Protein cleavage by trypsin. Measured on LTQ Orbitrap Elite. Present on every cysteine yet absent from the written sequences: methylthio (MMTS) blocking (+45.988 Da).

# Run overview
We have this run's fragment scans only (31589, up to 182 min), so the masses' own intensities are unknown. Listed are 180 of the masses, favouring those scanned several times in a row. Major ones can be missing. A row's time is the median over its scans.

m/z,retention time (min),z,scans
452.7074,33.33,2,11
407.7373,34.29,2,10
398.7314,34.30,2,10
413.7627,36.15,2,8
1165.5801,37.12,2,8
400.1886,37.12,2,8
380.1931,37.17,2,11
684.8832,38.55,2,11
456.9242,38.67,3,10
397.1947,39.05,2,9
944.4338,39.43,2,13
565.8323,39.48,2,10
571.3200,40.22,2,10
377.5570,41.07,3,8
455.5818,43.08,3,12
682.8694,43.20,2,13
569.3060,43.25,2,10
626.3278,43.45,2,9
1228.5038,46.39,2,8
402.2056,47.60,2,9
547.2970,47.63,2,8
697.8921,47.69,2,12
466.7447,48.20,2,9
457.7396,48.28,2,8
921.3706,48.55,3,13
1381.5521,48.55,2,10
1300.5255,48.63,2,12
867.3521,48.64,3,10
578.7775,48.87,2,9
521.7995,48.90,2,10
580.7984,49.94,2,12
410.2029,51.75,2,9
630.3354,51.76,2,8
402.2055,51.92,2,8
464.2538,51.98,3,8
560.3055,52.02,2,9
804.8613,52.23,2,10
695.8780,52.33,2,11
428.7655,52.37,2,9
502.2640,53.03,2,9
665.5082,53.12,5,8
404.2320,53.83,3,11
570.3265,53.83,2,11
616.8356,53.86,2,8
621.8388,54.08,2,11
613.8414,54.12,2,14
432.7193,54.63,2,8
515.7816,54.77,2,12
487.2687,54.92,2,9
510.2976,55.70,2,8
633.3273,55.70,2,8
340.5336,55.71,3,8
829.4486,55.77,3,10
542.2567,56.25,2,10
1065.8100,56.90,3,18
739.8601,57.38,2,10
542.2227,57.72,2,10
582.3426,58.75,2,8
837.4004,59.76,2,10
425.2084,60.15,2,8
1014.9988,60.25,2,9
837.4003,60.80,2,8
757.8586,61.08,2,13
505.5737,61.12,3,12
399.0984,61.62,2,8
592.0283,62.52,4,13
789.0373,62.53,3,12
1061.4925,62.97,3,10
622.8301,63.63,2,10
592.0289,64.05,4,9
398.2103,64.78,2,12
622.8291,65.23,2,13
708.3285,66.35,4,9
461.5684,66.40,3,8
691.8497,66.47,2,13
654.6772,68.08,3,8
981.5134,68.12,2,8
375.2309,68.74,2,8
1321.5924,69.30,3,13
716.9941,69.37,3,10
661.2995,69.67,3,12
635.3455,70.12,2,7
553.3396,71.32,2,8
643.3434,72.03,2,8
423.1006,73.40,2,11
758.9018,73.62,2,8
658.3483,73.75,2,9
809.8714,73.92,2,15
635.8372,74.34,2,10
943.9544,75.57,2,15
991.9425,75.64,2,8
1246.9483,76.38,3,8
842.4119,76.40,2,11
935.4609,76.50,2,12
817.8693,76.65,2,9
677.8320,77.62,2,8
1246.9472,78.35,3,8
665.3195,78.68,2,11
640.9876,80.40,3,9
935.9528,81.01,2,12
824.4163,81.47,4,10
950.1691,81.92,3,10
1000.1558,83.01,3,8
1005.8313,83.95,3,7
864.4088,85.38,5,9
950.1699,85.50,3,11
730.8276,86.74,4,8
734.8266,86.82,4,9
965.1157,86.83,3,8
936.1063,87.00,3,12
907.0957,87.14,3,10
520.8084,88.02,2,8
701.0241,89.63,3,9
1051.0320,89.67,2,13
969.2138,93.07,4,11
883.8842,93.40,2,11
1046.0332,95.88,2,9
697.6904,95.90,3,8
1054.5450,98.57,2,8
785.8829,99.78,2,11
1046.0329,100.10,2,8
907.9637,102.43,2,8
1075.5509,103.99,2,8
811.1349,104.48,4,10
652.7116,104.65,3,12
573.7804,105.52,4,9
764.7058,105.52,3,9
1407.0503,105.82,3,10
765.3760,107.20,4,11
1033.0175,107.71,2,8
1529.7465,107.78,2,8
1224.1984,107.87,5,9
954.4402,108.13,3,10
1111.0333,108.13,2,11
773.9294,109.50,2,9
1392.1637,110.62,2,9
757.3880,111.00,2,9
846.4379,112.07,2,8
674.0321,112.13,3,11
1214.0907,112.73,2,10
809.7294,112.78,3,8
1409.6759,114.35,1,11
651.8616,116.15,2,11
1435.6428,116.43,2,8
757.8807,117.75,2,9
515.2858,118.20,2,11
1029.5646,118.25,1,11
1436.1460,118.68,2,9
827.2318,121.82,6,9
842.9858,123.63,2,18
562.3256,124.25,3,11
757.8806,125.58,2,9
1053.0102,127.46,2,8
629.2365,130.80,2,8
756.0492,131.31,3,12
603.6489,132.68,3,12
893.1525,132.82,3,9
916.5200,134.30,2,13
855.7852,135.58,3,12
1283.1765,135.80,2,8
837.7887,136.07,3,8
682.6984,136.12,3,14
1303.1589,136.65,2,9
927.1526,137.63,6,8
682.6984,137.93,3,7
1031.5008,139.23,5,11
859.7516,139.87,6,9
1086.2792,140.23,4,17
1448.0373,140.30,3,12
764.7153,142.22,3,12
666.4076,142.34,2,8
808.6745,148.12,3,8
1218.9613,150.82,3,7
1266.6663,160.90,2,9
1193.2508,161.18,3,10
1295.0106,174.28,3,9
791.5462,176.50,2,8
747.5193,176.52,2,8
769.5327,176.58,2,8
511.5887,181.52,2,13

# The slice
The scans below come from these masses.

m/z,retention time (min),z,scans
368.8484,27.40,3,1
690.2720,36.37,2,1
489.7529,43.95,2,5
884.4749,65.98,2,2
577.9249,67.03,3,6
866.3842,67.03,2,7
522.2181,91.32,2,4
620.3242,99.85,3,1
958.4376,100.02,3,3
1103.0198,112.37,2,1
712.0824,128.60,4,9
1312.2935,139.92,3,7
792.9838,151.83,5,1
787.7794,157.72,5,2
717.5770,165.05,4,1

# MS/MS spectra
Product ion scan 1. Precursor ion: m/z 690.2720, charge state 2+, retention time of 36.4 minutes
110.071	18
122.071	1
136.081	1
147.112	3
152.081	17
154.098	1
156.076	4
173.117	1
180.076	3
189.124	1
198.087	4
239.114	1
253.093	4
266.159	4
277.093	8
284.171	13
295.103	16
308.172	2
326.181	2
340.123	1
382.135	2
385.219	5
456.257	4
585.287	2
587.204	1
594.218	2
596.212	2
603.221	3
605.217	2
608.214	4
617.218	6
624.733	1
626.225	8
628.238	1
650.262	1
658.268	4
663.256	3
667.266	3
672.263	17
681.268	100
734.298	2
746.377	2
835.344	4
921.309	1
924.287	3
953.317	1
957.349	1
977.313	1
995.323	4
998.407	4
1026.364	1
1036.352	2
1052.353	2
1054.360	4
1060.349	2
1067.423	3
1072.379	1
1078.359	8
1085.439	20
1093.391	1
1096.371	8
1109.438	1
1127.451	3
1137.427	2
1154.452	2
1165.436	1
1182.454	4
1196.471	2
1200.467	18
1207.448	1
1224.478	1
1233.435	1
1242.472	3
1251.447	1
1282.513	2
Peak assignments: no ion series assigned
Top candidate: unassigned

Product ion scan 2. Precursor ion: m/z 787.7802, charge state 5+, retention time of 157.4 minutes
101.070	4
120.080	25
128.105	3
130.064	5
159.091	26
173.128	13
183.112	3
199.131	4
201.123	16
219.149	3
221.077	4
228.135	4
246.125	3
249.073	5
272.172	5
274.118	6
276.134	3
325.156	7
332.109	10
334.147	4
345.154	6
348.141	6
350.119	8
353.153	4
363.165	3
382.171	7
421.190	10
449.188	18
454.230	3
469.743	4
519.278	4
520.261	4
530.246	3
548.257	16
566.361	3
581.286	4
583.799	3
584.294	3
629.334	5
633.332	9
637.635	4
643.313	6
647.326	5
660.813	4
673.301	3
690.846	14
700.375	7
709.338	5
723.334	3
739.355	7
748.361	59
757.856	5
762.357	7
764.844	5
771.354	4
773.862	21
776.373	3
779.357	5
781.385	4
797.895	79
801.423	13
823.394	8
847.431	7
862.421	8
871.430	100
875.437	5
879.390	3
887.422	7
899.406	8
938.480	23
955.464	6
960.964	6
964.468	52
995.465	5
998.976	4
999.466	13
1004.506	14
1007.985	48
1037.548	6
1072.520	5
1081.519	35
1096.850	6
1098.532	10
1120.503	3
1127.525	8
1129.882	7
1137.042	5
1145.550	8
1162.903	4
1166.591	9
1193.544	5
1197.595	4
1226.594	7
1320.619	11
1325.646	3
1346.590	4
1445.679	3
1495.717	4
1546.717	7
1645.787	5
Peak assignments: 272.172: y2 | 629.334: y5 | 700.375: y6 | 801.423: y7 | 938.480: y8 | 469.743: y8++ | 1037.548: y9 | 519.278: y9++ | 1166.591: y10 | 583.799: y10++ | 633.332: y11++ | 690.846: y12++ | 1495.717: y13 | 748.361: y13++ | 797.895: y14++ | 871.430: y15++ | 581.286: y15+++ | 964.468: y16++ | 643.313: y16+++ | 1007.985: y17++ | 1081.519: y18++ | 1145.550: y19++ | 1096.850: y28+++ | 1129.882: y29+++ | 1162.903: y30+++ | 201.123: b2 | 350.119: b3 | 449.188: b4 | 548.257: b5 | 647.326: b6 | 762.357: b7 | 875.437: b8 | 1320.619: b12 | 660.813: b12++ | 709.338: b13++ | 1546.717: b14 | 773.862: b14++ | 1645.787: b15 | 823.394: b15++ | 887.422: b16++ | 960.964: b17++ | 739.355: y13-H2O++ | 862.421: y15-H2O++ | 955.464: y16-H2O++ | 998.976: y17-H2O++ | 999.466: y17-NH3++ | 1072.520: y18-H2O++ | 1137.042: y19-NH3++ | 183.112: b2-H2O | 332.109: b3-H2O | 530.246: b5-H2O | 995.465: b18-H2O++ | 173.128: a2 | 421.190: a4 | 520.261: a5 | 221.077: int. CV-CO | 228.135: int. VQ | 246.125: int. SW-CO | 249.073: int. CV | 274.118: int. SW | 276.134: int. QF | 345.154: int. QFS-H2O | 348.141: int. CVV | 363.165: int. QFS | 454.230: int. PEVQ | 101.070: immonium Q | 120.080: immonium F | 159.091: immonium W
Top candidate: VTCVVVDISKDDPEVQFSWFVDDVEVHTAQTQPR [0.99]

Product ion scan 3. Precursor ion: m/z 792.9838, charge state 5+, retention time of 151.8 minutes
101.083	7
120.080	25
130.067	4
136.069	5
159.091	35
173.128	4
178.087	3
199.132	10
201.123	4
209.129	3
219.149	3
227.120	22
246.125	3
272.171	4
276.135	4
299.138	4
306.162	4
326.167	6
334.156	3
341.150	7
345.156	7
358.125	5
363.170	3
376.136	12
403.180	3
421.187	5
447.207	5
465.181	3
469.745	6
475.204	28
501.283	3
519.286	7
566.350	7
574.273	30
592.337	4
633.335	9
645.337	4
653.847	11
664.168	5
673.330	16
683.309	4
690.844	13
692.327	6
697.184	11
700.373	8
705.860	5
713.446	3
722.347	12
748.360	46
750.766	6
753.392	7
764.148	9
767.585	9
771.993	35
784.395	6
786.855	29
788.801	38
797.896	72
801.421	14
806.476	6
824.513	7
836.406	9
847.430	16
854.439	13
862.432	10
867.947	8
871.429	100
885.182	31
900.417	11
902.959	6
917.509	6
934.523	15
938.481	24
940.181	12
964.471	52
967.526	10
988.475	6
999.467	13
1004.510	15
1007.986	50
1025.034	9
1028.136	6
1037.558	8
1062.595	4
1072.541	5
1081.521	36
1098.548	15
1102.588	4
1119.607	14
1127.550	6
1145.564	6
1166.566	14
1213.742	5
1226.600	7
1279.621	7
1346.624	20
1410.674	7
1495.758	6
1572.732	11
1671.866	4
Against scan 2, this peptide measures about 26.02 Da heavier. Recurring here: scan 2's y11++, y12++, y13++, y14++, y15++, y16++, y17++ and y18++. Shifted by that mass, divided by the ion's charge: that scan's b3 to 376.136, b4 to 475.204, b5 to 574.273, b12 to 1346.624, b13++ to 722.347.
Peak assignments: 272.171: y2 | 501.283: y4 | 700.373: y6 | 801.421: y7 | 938.481: y8 | 469.745: y8++ | 1037.558: y9 | 633.335: y11++ | 690.844: y12++ | 748.360: y13++ | 797.896: y14++ | 871.429: y15++ | 964.471: y16++ | 1007.986: y17++ | 1081.521: y18++ | 376.136: b3 | 475.204: b4 | 574.273: b5 | 988.475: b9 | 1346.624: b12 | 722.347: b13++ | 1572.732: b14 | 836.406: b15++ | 306.162: y5-H2O++ | 784.395: y7-NH3 | 862.432: y15-H2O++ | 999.467: y17-NH3++ | 209.129: b2-H2O | 358.125: b3-H2O | 447.207: a4 | 173.128: int. IS-CO | 201.123: int. IS | 276.135: int. QF | 334.156: int. WF | 403.180: int. FSW-H2O | 421.187: int. FSW | 120.080: immonium F | 159.091: immonium W
Top candidate: [+26.0157]-VTCVVVDISKDDPEVQFSWFVDDVEVHTAQTQPR [0.85]

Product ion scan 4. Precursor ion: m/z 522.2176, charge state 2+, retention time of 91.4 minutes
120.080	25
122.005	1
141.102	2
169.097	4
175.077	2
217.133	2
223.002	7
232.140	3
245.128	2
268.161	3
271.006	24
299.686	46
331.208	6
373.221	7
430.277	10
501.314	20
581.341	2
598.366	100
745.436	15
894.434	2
Peak assignments: 232.140: y2 | 331.208: y3 | 430.277: y4 | 501.314: y5 | 598.366: y6 | 299.686: y6++ | 745.436: y7 | 373.221: y7++ | 894.434: y8 | 581.341: y6-NH3 | 271.006: a2 | 141.102: int. PA-CO | 169.097: int. PA | 217.133: int. FP-CO | 245.128: int. FP | 120.080: immonium F
Top candidate: CCFPAVVGR [0.99]

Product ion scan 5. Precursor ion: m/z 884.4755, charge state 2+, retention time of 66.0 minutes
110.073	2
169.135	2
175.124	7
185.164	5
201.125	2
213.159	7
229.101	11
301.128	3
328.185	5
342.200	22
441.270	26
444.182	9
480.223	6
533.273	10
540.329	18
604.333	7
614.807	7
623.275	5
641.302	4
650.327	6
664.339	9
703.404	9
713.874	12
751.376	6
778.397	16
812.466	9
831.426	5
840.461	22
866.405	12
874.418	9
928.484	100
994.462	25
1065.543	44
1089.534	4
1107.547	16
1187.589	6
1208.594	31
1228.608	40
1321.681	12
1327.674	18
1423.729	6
Peak assignments: 831.426: y7 | 928.484: y8 | 1065.543: y9 | 533.273: y9++ | 1228.608: y10 | 614.807: y10++ | 1327.674: y11 | 664.339: y11++ | 713.874: y12++ | 778.397: y13++ | 213.159: b2 | 342.200: b3 | 441.270: b4 | 703.404: b6 | 840.461: b7 | 185.164: a2 | 812.466: a7 | 301.128: int. YH | 328.185: int. VEV | 110.073: immonium H
Top candidate: IVEVVYHPSNNELVR [0.99]

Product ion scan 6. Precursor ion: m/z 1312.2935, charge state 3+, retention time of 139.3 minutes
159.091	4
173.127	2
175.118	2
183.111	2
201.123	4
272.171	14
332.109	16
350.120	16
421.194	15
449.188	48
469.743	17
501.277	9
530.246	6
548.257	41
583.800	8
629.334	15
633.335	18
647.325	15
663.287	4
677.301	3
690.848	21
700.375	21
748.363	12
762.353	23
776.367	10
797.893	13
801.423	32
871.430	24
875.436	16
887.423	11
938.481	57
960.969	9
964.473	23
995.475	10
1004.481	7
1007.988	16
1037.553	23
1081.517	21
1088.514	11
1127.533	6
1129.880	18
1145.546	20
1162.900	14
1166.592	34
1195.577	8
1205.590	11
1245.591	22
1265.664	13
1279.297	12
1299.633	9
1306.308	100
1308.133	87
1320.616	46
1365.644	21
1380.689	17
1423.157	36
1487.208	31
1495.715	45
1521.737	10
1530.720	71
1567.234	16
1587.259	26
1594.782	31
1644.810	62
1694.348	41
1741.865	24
Same neutral mass as scan 2, in a different charge state, but 18 min earlier. The peaks in common include scan 2's y13, y13++, y14++, y15++, y16++, y17++, y18++ and y19++.
Peak assignments: 175.118: y1 | 272.171: y2 | 501.277: y4 | 629.334: y5 | 700.375: y6 | 801.423: y7 | 938.481: y8 | 469.743: y8++ | 1037.553: y9 | 1166.592: y10 | 583.800: y10++ | 1265.664: y11 | 633.335: y11++ | 1380.689: y12 | 690.848: y12++ | 1495.715: y13 | 748.363: y13++ | 1594.782: y14 | 797.893: y14++ | 1741.865: y15 | 871.430: y15++ | 964.473: y16++ | 1007.988: y17++ | 1081.517: y18++ | 1145.546: y19++ | 1308.133: y22++ | 1365.644: y23++ | 1423.157: y24++ | 1487.208: y25++ | 1530.720: y26++ | 1587.259: y27++ | 1245.591: y32+++ | 201.123: b2 | 350.120: b3 | 449.188: b4 | 548.257: b5 | 647.325: b6 | 762.353: b7 | 875.436: b8 | 1205.590: b11 | 1320.616: b12 | 887.423: b16++ | 960.969: b17++ | 1004.481: b18++ | 183.111: b2-H2O | 332.109: b3-H2O | 530.246: b5-H2O | 995.475: b18-H2O++ | 1088.514: b19-H2O++ | 173.127: a2 | 421.194: a4 | 159.091: immonium W
Top candidate: VTCVVVDISKDDPEVQFSWFVDDVEVHTAQTQPR [0.99]

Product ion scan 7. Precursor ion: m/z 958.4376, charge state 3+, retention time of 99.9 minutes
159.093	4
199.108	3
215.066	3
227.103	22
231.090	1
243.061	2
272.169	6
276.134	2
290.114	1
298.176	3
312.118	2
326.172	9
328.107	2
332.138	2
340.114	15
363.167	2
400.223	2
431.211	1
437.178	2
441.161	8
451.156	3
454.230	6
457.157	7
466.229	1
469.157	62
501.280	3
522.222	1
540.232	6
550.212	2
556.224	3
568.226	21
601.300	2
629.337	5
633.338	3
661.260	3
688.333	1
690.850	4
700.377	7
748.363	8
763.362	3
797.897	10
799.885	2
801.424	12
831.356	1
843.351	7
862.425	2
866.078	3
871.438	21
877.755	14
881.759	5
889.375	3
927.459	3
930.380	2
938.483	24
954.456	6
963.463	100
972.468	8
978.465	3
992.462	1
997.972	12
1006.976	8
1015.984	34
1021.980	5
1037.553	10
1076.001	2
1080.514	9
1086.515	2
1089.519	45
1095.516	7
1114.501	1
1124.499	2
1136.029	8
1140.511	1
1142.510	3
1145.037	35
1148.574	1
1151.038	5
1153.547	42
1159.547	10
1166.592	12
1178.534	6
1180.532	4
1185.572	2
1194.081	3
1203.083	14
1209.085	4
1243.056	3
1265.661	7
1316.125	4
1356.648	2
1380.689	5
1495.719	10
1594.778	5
Against scan 6, this peptide measures about 1061.57 Da lighter. The peaks in common include that scan's y11++, y12, y12++, y13, y13++, y14, y14++ and y15++.
Peak assignments: 272.169: y2 | 501.280: y4 | 629.337: y5 | 700.377: y6 | 801.424: y7 | 938.483: y8 | 1037.553: y9 | 1166.592: y10 | 1265.661: y11 | 633.338: y11++ | 1380.689: y12 | 690.850: y12++ | 1495.719: y13 | 748.363: y13++ | 1594.778: y14 | 797.897: y14++ | 871.438: y15++ | 1021.980: y17++ | 1095.516: y18++ | 1159.547: y19++ | 1209.085: y20++ | 881.759: y22+++ | 457.157: b4 | 556.224: b5 | 831.356: b7 | 1148.574: y10-H2O | 862.425: y15-H2O++ | 1086.515: y18-H2O++ | 1151.038: y19-NH3++ | 326.172: int. PEV | 454.230: int. PEVQ | 601.300: int. PEVQF | 159.093: immonium W
Top candidate: DDPEVQFS[+27.9949]WFVDDVEVHTAQTQPR [0.75]

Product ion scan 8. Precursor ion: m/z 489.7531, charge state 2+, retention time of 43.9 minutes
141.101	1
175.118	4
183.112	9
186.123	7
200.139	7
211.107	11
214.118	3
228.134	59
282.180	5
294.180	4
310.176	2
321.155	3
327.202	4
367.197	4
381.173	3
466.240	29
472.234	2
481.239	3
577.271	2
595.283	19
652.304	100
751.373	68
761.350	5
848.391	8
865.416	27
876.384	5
Peak assignments: 175.118: y1 | 466.240: y4 | 595.283: y5 | 652.304: y6 | 751.373: y7 | 865.416: y8 | 228.134: b2 | 327.202: b3 | 321.155: y2-NH3 | 577.271: y5-H2O | 848.391: y8-NH3 | 211.107: b2-NH3 | 310.176: b3-NH3 | 367.197: b4-NH3 | 200.139: a2 | 481.239: precursor-NH3++ | 186.123: int. NV-CO | 214.118: int. NV
Top candidate: LNVGEGAYR [0.99]

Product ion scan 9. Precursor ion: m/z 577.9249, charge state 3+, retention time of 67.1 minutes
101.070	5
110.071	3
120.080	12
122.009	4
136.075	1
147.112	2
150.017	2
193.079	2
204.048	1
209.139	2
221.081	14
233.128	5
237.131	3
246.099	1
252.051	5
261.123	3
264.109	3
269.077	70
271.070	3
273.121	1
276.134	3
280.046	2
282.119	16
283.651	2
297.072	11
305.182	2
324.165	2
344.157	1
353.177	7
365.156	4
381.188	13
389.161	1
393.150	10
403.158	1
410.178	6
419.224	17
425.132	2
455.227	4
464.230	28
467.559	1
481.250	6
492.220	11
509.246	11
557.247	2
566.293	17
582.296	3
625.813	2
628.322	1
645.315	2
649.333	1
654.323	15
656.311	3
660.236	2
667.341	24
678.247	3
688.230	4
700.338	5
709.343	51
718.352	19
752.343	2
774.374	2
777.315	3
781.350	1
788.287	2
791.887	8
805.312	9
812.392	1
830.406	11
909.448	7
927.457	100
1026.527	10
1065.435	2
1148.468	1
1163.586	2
Peak assignments: 147.112: y1 | 305.182: y3 | 419.224: y5 | 566.293: y6 | 283.651: y6++ | 667.341: y7 | 830.406: y8 | 927.457: y9 | 464.230: y9++ | 1026.527: y10 | 1163.586: y11 | 582.296: y11++ | 625.813: y12++ | 654.323: y13++ | 718.352: y14++ | 791.887: y15++ | 297.072: b2 | 425.132: b3 | 805.312: b7 | 403.158: b7++ | 1065.435: b9 | 649.333: y7-H2O | 812.392: y8-H2O | 909.448: y9-H2O | 455.227: y9-H2O++ | 645.315: y13-H2O++ | 709.343: y14-H2O++ | 688.230: b6-H2O | 788.287: b7-NH3 | 1148.468: b10-H2O | 122.009: a1 | 269.077: a2 | 777.315: a7 | 233.128: int. PY-CO | 261.123: int. PY | 264.109: int. GSH-H2O | 273.121: int. QGS | 276.134: int. FQ | 282.119: int. GSH | 324.165: int. SHV | 381.188: int. GSHV | 410.178: int. QGSH | 101.070: immonium Q | 110.071: immonium H | 120.080: immonium F | 136.075: immonium Y
Top candidate: CFQGSHVPYTFGGGTK [0.99]

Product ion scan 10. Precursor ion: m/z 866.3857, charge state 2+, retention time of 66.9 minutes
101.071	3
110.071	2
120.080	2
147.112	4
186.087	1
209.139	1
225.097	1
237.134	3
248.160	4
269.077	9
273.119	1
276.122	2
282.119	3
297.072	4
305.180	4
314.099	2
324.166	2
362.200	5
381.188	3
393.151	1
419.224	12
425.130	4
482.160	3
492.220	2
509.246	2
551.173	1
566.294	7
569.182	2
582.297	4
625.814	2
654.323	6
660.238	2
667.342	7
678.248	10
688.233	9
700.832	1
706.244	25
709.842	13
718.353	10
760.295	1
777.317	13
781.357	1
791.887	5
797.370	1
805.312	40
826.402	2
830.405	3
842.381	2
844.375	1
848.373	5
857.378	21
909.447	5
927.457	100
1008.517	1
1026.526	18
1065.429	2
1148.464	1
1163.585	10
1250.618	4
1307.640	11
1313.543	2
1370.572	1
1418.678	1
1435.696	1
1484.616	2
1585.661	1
The same neutral mass as scan 9, in a different charge state and at about the same time. Recurring here: scan 9's y9, y10, y11, y11++, y12++, y13++, y14++ and y15++.
Peak assignments: 147.112: y1 | 248.160: y2 | 305.180: y3 | 362.200: y4 | 419.224: y5 | 566.294: y6 | 667.342: y7 | 830.405: y8 | 927.457: y9 | 1026.526: y10 | 1163.585: y11 | 582.297: y11++ | 1250.618: y12 | 625.814: y12++ | 1307.640: y13 | 654.323: y13++ | 1435.696: y14 | 718.353: y14++ | 791.887: y15++ | 297.072: b2 | 425.130: b3 | 569.182: b5 | 706.244: b6 | 805.312: b7 | 1065.429: b9 | 1313.543: b11 | 1370.572: b12 | 1484.616: b14 | 1585.661: b15 | 909.447: y9-H2O | 1008.517: y10-H2O | 1418.678: y14-NH3 | 709.842: y14-NH3++ | 551.173: b5-H2O | 688.233: b6-H2O | 1148.464: b10-H2O | 269.077: a2 | 678.248: a6 | 777.317: a7 | 857.378: precursor-H2O++ | 186.087: int. QG | 209.139: int. HV-CO | 225.097: int. SH | 237.134: int. HV | 273.119: int. QGS | 282.119: int. GSH | 324.166: int. SHV | 381.188: int. GSHV | 101.071: immonium Q | 110.071: immonium H | 120.080: immonium F
Top candidate: CFQGSHVPYTFGGGTK [0.99]

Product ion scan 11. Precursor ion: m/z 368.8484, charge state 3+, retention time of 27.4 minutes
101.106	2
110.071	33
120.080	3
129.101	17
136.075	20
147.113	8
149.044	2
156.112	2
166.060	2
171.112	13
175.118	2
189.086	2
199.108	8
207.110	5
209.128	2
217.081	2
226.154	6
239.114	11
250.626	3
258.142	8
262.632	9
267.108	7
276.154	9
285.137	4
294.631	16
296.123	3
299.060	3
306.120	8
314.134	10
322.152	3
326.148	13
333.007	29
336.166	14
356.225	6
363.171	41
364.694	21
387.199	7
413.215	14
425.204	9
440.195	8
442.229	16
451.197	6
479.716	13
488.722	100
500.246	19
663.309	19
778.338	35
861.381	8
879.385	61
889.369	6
Peak assignments: 147.113: y1 | 276.154: y2 | 413.215: y3 | 207.110: y3++ | 500.246: y4 | 250.626: y4++ | 663.309: y5 | 778.338: y6 | 879.385: y7 | 440.195: y7++ | 488.722: y8++ | 326.148: y8+++ | 226.154: b2 | 442.229: b4 | 479.716: b8++ | 129.101: y1-H2O | 258.142: y2-H2O | 861.381: y7-H2O | 209.128: b2-NH3 | 425.204: b4-NH3 | 101.106: a1 | 363.171: precursor-NH3+++ | 171.112: int. PT-CO | 189.086: int. TD-CO | 199.108: int. PT | 217.081: int. TD | 239.114: int. HE-CO | 267.108: int. HE | 296.123: int. PTD-H2O | 314.134: int. PTD | 110.071: immonium H | 136.075: immonium Y
Top candidate: KPTDYSHEK [0.99]

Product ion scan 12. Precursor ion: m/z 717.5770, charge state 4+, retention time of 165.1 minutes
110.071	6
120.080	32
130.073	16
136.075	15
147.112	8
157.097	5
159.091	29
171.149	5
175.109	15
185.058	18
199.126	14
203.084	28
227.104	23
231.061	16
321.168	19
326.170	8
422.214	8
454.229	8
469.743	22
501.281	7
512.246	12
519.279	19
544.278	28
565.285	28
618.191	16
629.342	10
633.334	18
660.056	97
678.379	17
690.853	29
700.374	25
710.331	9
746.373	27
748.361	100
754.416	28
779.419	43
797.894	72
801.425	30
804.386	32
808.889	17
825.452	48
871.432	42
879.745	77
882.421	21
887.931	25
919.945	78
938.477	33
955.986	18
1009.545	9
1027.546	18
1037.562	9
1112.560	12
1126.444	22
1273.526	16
Relative to scan 6, the neutral mass is about 1067.58 Da lighter. The peaks in common include scan 6's y8, y8++, y9, y11++, y12++, y13++, y14++ and y15++.
Peak assignments: 501.281: y4 | 629.342: y5 | 700.374: y6 | 801.425: y7 | 938.477: y8 | 469.743: y8++ | 1037.562: y9 | 519.279: y9++ | 633.334: y11++ | 690.853: y12++ | 748.361: y13++ | 797.894: y14++ | 871.432: y15++ | 879.745: y22+++ | 231.061: b2 | 1126.444: b9 | 1273.526: b10 | 110.071: immonium H | 120.080: immonium F | 159.091: immonium W
Top candidate: DDPEVQFSWFVDDVEVHTAQTQPR with a sodium ion in place of a proton (+21.982 Da) (unlocalised) [0.90]

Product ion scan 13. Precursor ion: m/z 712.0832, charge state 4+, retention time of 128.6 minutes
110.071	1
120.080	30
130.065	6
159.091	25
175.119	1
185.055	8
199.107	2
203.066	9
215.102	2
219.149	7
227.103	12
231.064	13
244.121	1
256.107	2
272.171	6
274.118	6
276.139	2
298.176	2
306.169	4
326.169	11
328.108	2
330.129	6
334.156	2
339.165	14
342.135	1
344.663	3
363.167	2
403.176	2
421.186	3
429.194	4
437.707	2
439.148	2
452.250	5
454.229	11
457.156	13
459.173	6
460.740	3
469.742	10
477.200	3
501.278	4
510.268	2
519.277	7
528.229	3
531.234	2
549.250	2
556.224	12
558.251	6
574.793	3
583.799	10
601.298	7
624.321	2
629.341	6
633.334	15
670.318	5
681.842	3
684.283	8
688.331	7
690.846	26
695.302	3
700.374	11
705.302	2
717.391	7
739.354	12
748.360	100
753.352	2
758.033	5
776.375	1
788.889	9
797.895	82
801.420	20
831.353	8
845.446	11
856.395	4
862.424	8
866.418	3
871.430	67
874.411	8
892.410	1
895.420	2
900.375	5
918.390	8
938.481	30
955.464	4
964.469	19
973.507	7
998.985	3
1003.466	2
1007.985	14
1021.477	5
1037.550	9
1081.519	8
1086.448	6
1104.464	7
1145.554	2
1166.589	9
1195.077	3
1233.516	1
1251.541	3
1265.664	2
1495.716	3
Compared with scan 12, this peptide measures about 21.98 Da lighter. Shared peaks include scan 12's y8++, y9, y9++, y11++, y12++, y13++, y14++ and y15++. Moved by the same mass: scan 12's b9 to 1104.464, b10 to 1251.541.
Peak assignments: 175.119: y1 | 272.171: y2 | 501.278: y4 | 629.341: y5 | 700.374: y6 | 801.420: y7 | 938.481: y8 | 469.742: y8++ | 1037.550: y9 | 519.277: y9++ | 1166.589: y10 | 583.799: y10++ | 1265.664: y11 | 633.334: y11++ | 690.846: y12++ | 1495.716: y13 | 748.360: y13++ | 797.895: y14++ | 871.430: y15++ | 964.469: y16++ | 1007.985: y17++ | 1081.519: y18++ | 1145.554: y19++ | 1195.077: y20++ | 231.064: b2 | 457.156: b4 | 556.224: b5 | 684.283: b6 | 831.353: b7 | 918.390: b8 | 1104.464: b9 | 1251.541: b10 | 306.169: y5-H2O++ | 460.740: y8-H2O++ | 510.268: y9-H2O++ | 574.793: y10-H2O++ | 681.842: y12-H2O++ | 739.354: y13-H2O++ | 788.889: y14-H2O++ | 862.424: y15-H2O++ | 955.464: y16-H2O++ | 998.985: y17-H2O++ | 439.148: b4-H2O | 900.375: b8-H2O | 1086.448: b9-H2O | 1233.516: b10-H2O | 203.066: a2 | 528.229: a5 | 199.107: int. PE-CO | 215.102: int. VD | 227.103: int. PE | 256.107: int. SW-H2O | 274.118: int. SW | 326.169: int. PEV | 330.129: int. VDD | 334.156: int. WF | 363.167: int. QFS | 403.176: int. FSW-H2O | 421.186: int. FSW | 454.229: int. PEVQ | 459.173: int. DDVE | 477.200: int. FVDD | 549.250: int. QFSW | 601.298: int. PEVQF | 688.331: int. PEVQFS | 110.071: immonium H | 120.080: immonium F | 159.091: immonium W
Top candidate: DDPEVQFSWFVDDVEVHTAQTQPR [0.99]

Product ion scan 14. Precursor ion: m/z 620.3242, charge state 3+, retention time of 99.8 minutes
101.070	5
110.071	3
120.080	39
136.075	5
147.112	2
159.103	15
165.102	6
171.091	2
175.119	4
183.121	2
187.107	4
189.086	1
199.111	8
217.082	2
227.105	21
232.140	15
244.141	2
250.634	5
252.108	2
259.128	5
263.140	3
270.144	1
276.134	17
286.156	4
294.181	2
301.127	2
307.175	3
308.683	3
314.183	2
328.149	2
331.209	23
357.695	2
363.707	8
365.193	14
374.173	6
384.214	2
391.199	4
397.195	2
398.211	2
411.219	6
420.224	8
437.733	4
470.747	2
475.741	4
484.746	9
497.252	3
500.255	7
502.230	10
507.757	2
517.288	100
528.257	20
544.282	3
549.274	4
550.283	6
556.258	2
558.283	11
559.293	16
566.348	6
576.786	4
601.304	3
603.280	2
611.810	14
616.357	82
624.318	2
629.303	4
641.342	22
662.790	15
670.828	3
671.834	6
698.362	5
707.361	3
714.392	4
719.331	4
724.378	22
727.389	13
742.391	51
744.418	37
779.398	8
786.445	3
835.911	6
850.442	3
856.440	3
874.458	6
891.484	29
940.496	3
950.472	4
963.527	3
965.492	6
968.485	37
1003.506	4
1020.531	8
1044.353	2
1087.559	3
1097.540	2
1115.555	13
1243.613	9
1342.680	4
Peak assignments: 175.119: y1 | 232.140: y2 | 331.209: y3 | 517.288: y4 | 616.357: y5 | 308.683: y5++ | 744.418: y6 | 891.484: y7 | 1020.531: y8 | 559.293: y9++ | 365.193: b3 | 528.257: b4 | 641.342: b5 | 742.391: b6 | 420.224: b7++ | 968.485: b8 | 484.746: b8++ | 1115.555: b9 | 558.283: b9++ | 1243.613: b10 | 1342.680: b11 | 314.183: y3-NH3 | 250.634: y4-NH3++ | 727.389: y6-NH3 | 874.458: y7-NH3 | 437.733: y7-NH3++ | 1003.506: y8-NH3 | 550.283: y9-H2O++ | 601.304: y10-NH3++ | 624.318: b5-NH3 | 724.378: b6-H2O | 411.219: b7-H2O++ | 950.472: b8-H2O | 475.741: b8-H2O++ | 1097.540: b9-H2O | 549.274: b9-H2O++ | 714.392: a6 | 1087.559: a9 | 252.108: int. NH | 276.134: int. FQ | 286.156: int. VW | 301.127: int. HY | 328.149: int. TPE | 374.173: int. PEF | 502.230: int. PEFQ | 101.070: immonium Q | 110.071: immonium H | 120.080: immonium F | 136.075: immonium Y
Top candidate: INHYLTPEFQVWVGR [0.99]

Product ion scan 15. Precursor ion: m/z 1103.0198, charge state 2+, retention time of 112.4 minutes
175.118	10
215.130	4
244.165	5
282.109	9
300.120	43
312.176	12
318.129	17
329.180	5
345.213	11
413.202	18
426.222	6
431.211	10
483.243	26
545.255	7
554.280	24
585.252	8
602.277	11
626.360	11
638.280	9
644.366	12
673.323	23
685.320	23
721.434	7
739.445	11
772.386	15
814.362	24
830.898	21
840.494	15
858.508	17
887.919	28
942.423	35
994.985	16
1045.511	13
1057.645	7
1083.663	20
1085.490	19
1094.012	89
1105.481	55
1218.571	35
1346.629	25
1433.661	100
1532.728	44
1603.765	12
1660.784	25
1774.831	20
Peak assignments: 175.118: y1 | 312.176: y2 | 426.222: y3 | 483.243: y4 | 554.280: y5 | 685.320: y6 | 814.362: y7 | 942.423: y8 | 1105.481: y9 | 1218.571: y10 | 1346.629: y11 | 1433.661: y12 | 1532.728: y13 | 1603.765: y14 | 1660.784: y15 | 830.898: y15++ | 1774.831: y16 | 887.919: y16++ | 994.985: y18++ | 1045.511: y19++ | 318.129: b3 | 431.211: b4 | 545.255: b5 | 602.277: b6 | 772.386: b8 | 300.120: b3-H2O | 413.202: b4-H2O | 585.252: b6-NH3 | 1094.012: precursor-H2O++ | 329.180: int. TLN
Top candidate: DTTLNGAVSQLYQEMAGNHR [0.99]

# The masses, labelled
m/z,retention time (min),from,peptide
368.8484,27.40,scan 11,KPTDYSHEK
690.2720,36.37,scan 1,unlabelled
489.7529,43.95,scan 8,LNVGEGAYR
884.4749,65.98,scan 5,IVEVVYHPSNNELVR
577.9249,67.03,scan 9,CFQGSHVPYTFGGGTK
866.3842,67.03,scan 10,CFQGSHVPYTFGGGTK
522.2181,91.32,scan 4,CCFPAVVGR
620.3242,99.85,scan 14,INHYLTPEFQVWVGR
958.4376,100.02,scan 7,DDPEVQFS[+27.9949]WFVDDVEVHTAQTQPR (uncertain)
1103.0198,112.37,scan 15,DTTLNGAVSQLYQEMAGNHR
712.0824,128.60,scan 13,DDPEVQFSWFVDDVEVHTAQTQPR
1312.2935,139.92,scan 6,VTCVVVDISKDDPEVQFSWFVDDVEVHTAQTQPR
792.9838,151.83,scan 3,[+26.0157]-VTCVVVDISKDDPEVQFSWFVDDVEVHTAQTQPR
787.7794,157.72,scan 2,VTCVVVDISKDDPEVQFSWFVDDVEVHTAQTQPR
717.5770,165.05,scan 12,DDPEVQFSWFVDDVEVHTAQTQPR + a sodium ion in place of a proton (+21.982 Da) (site open)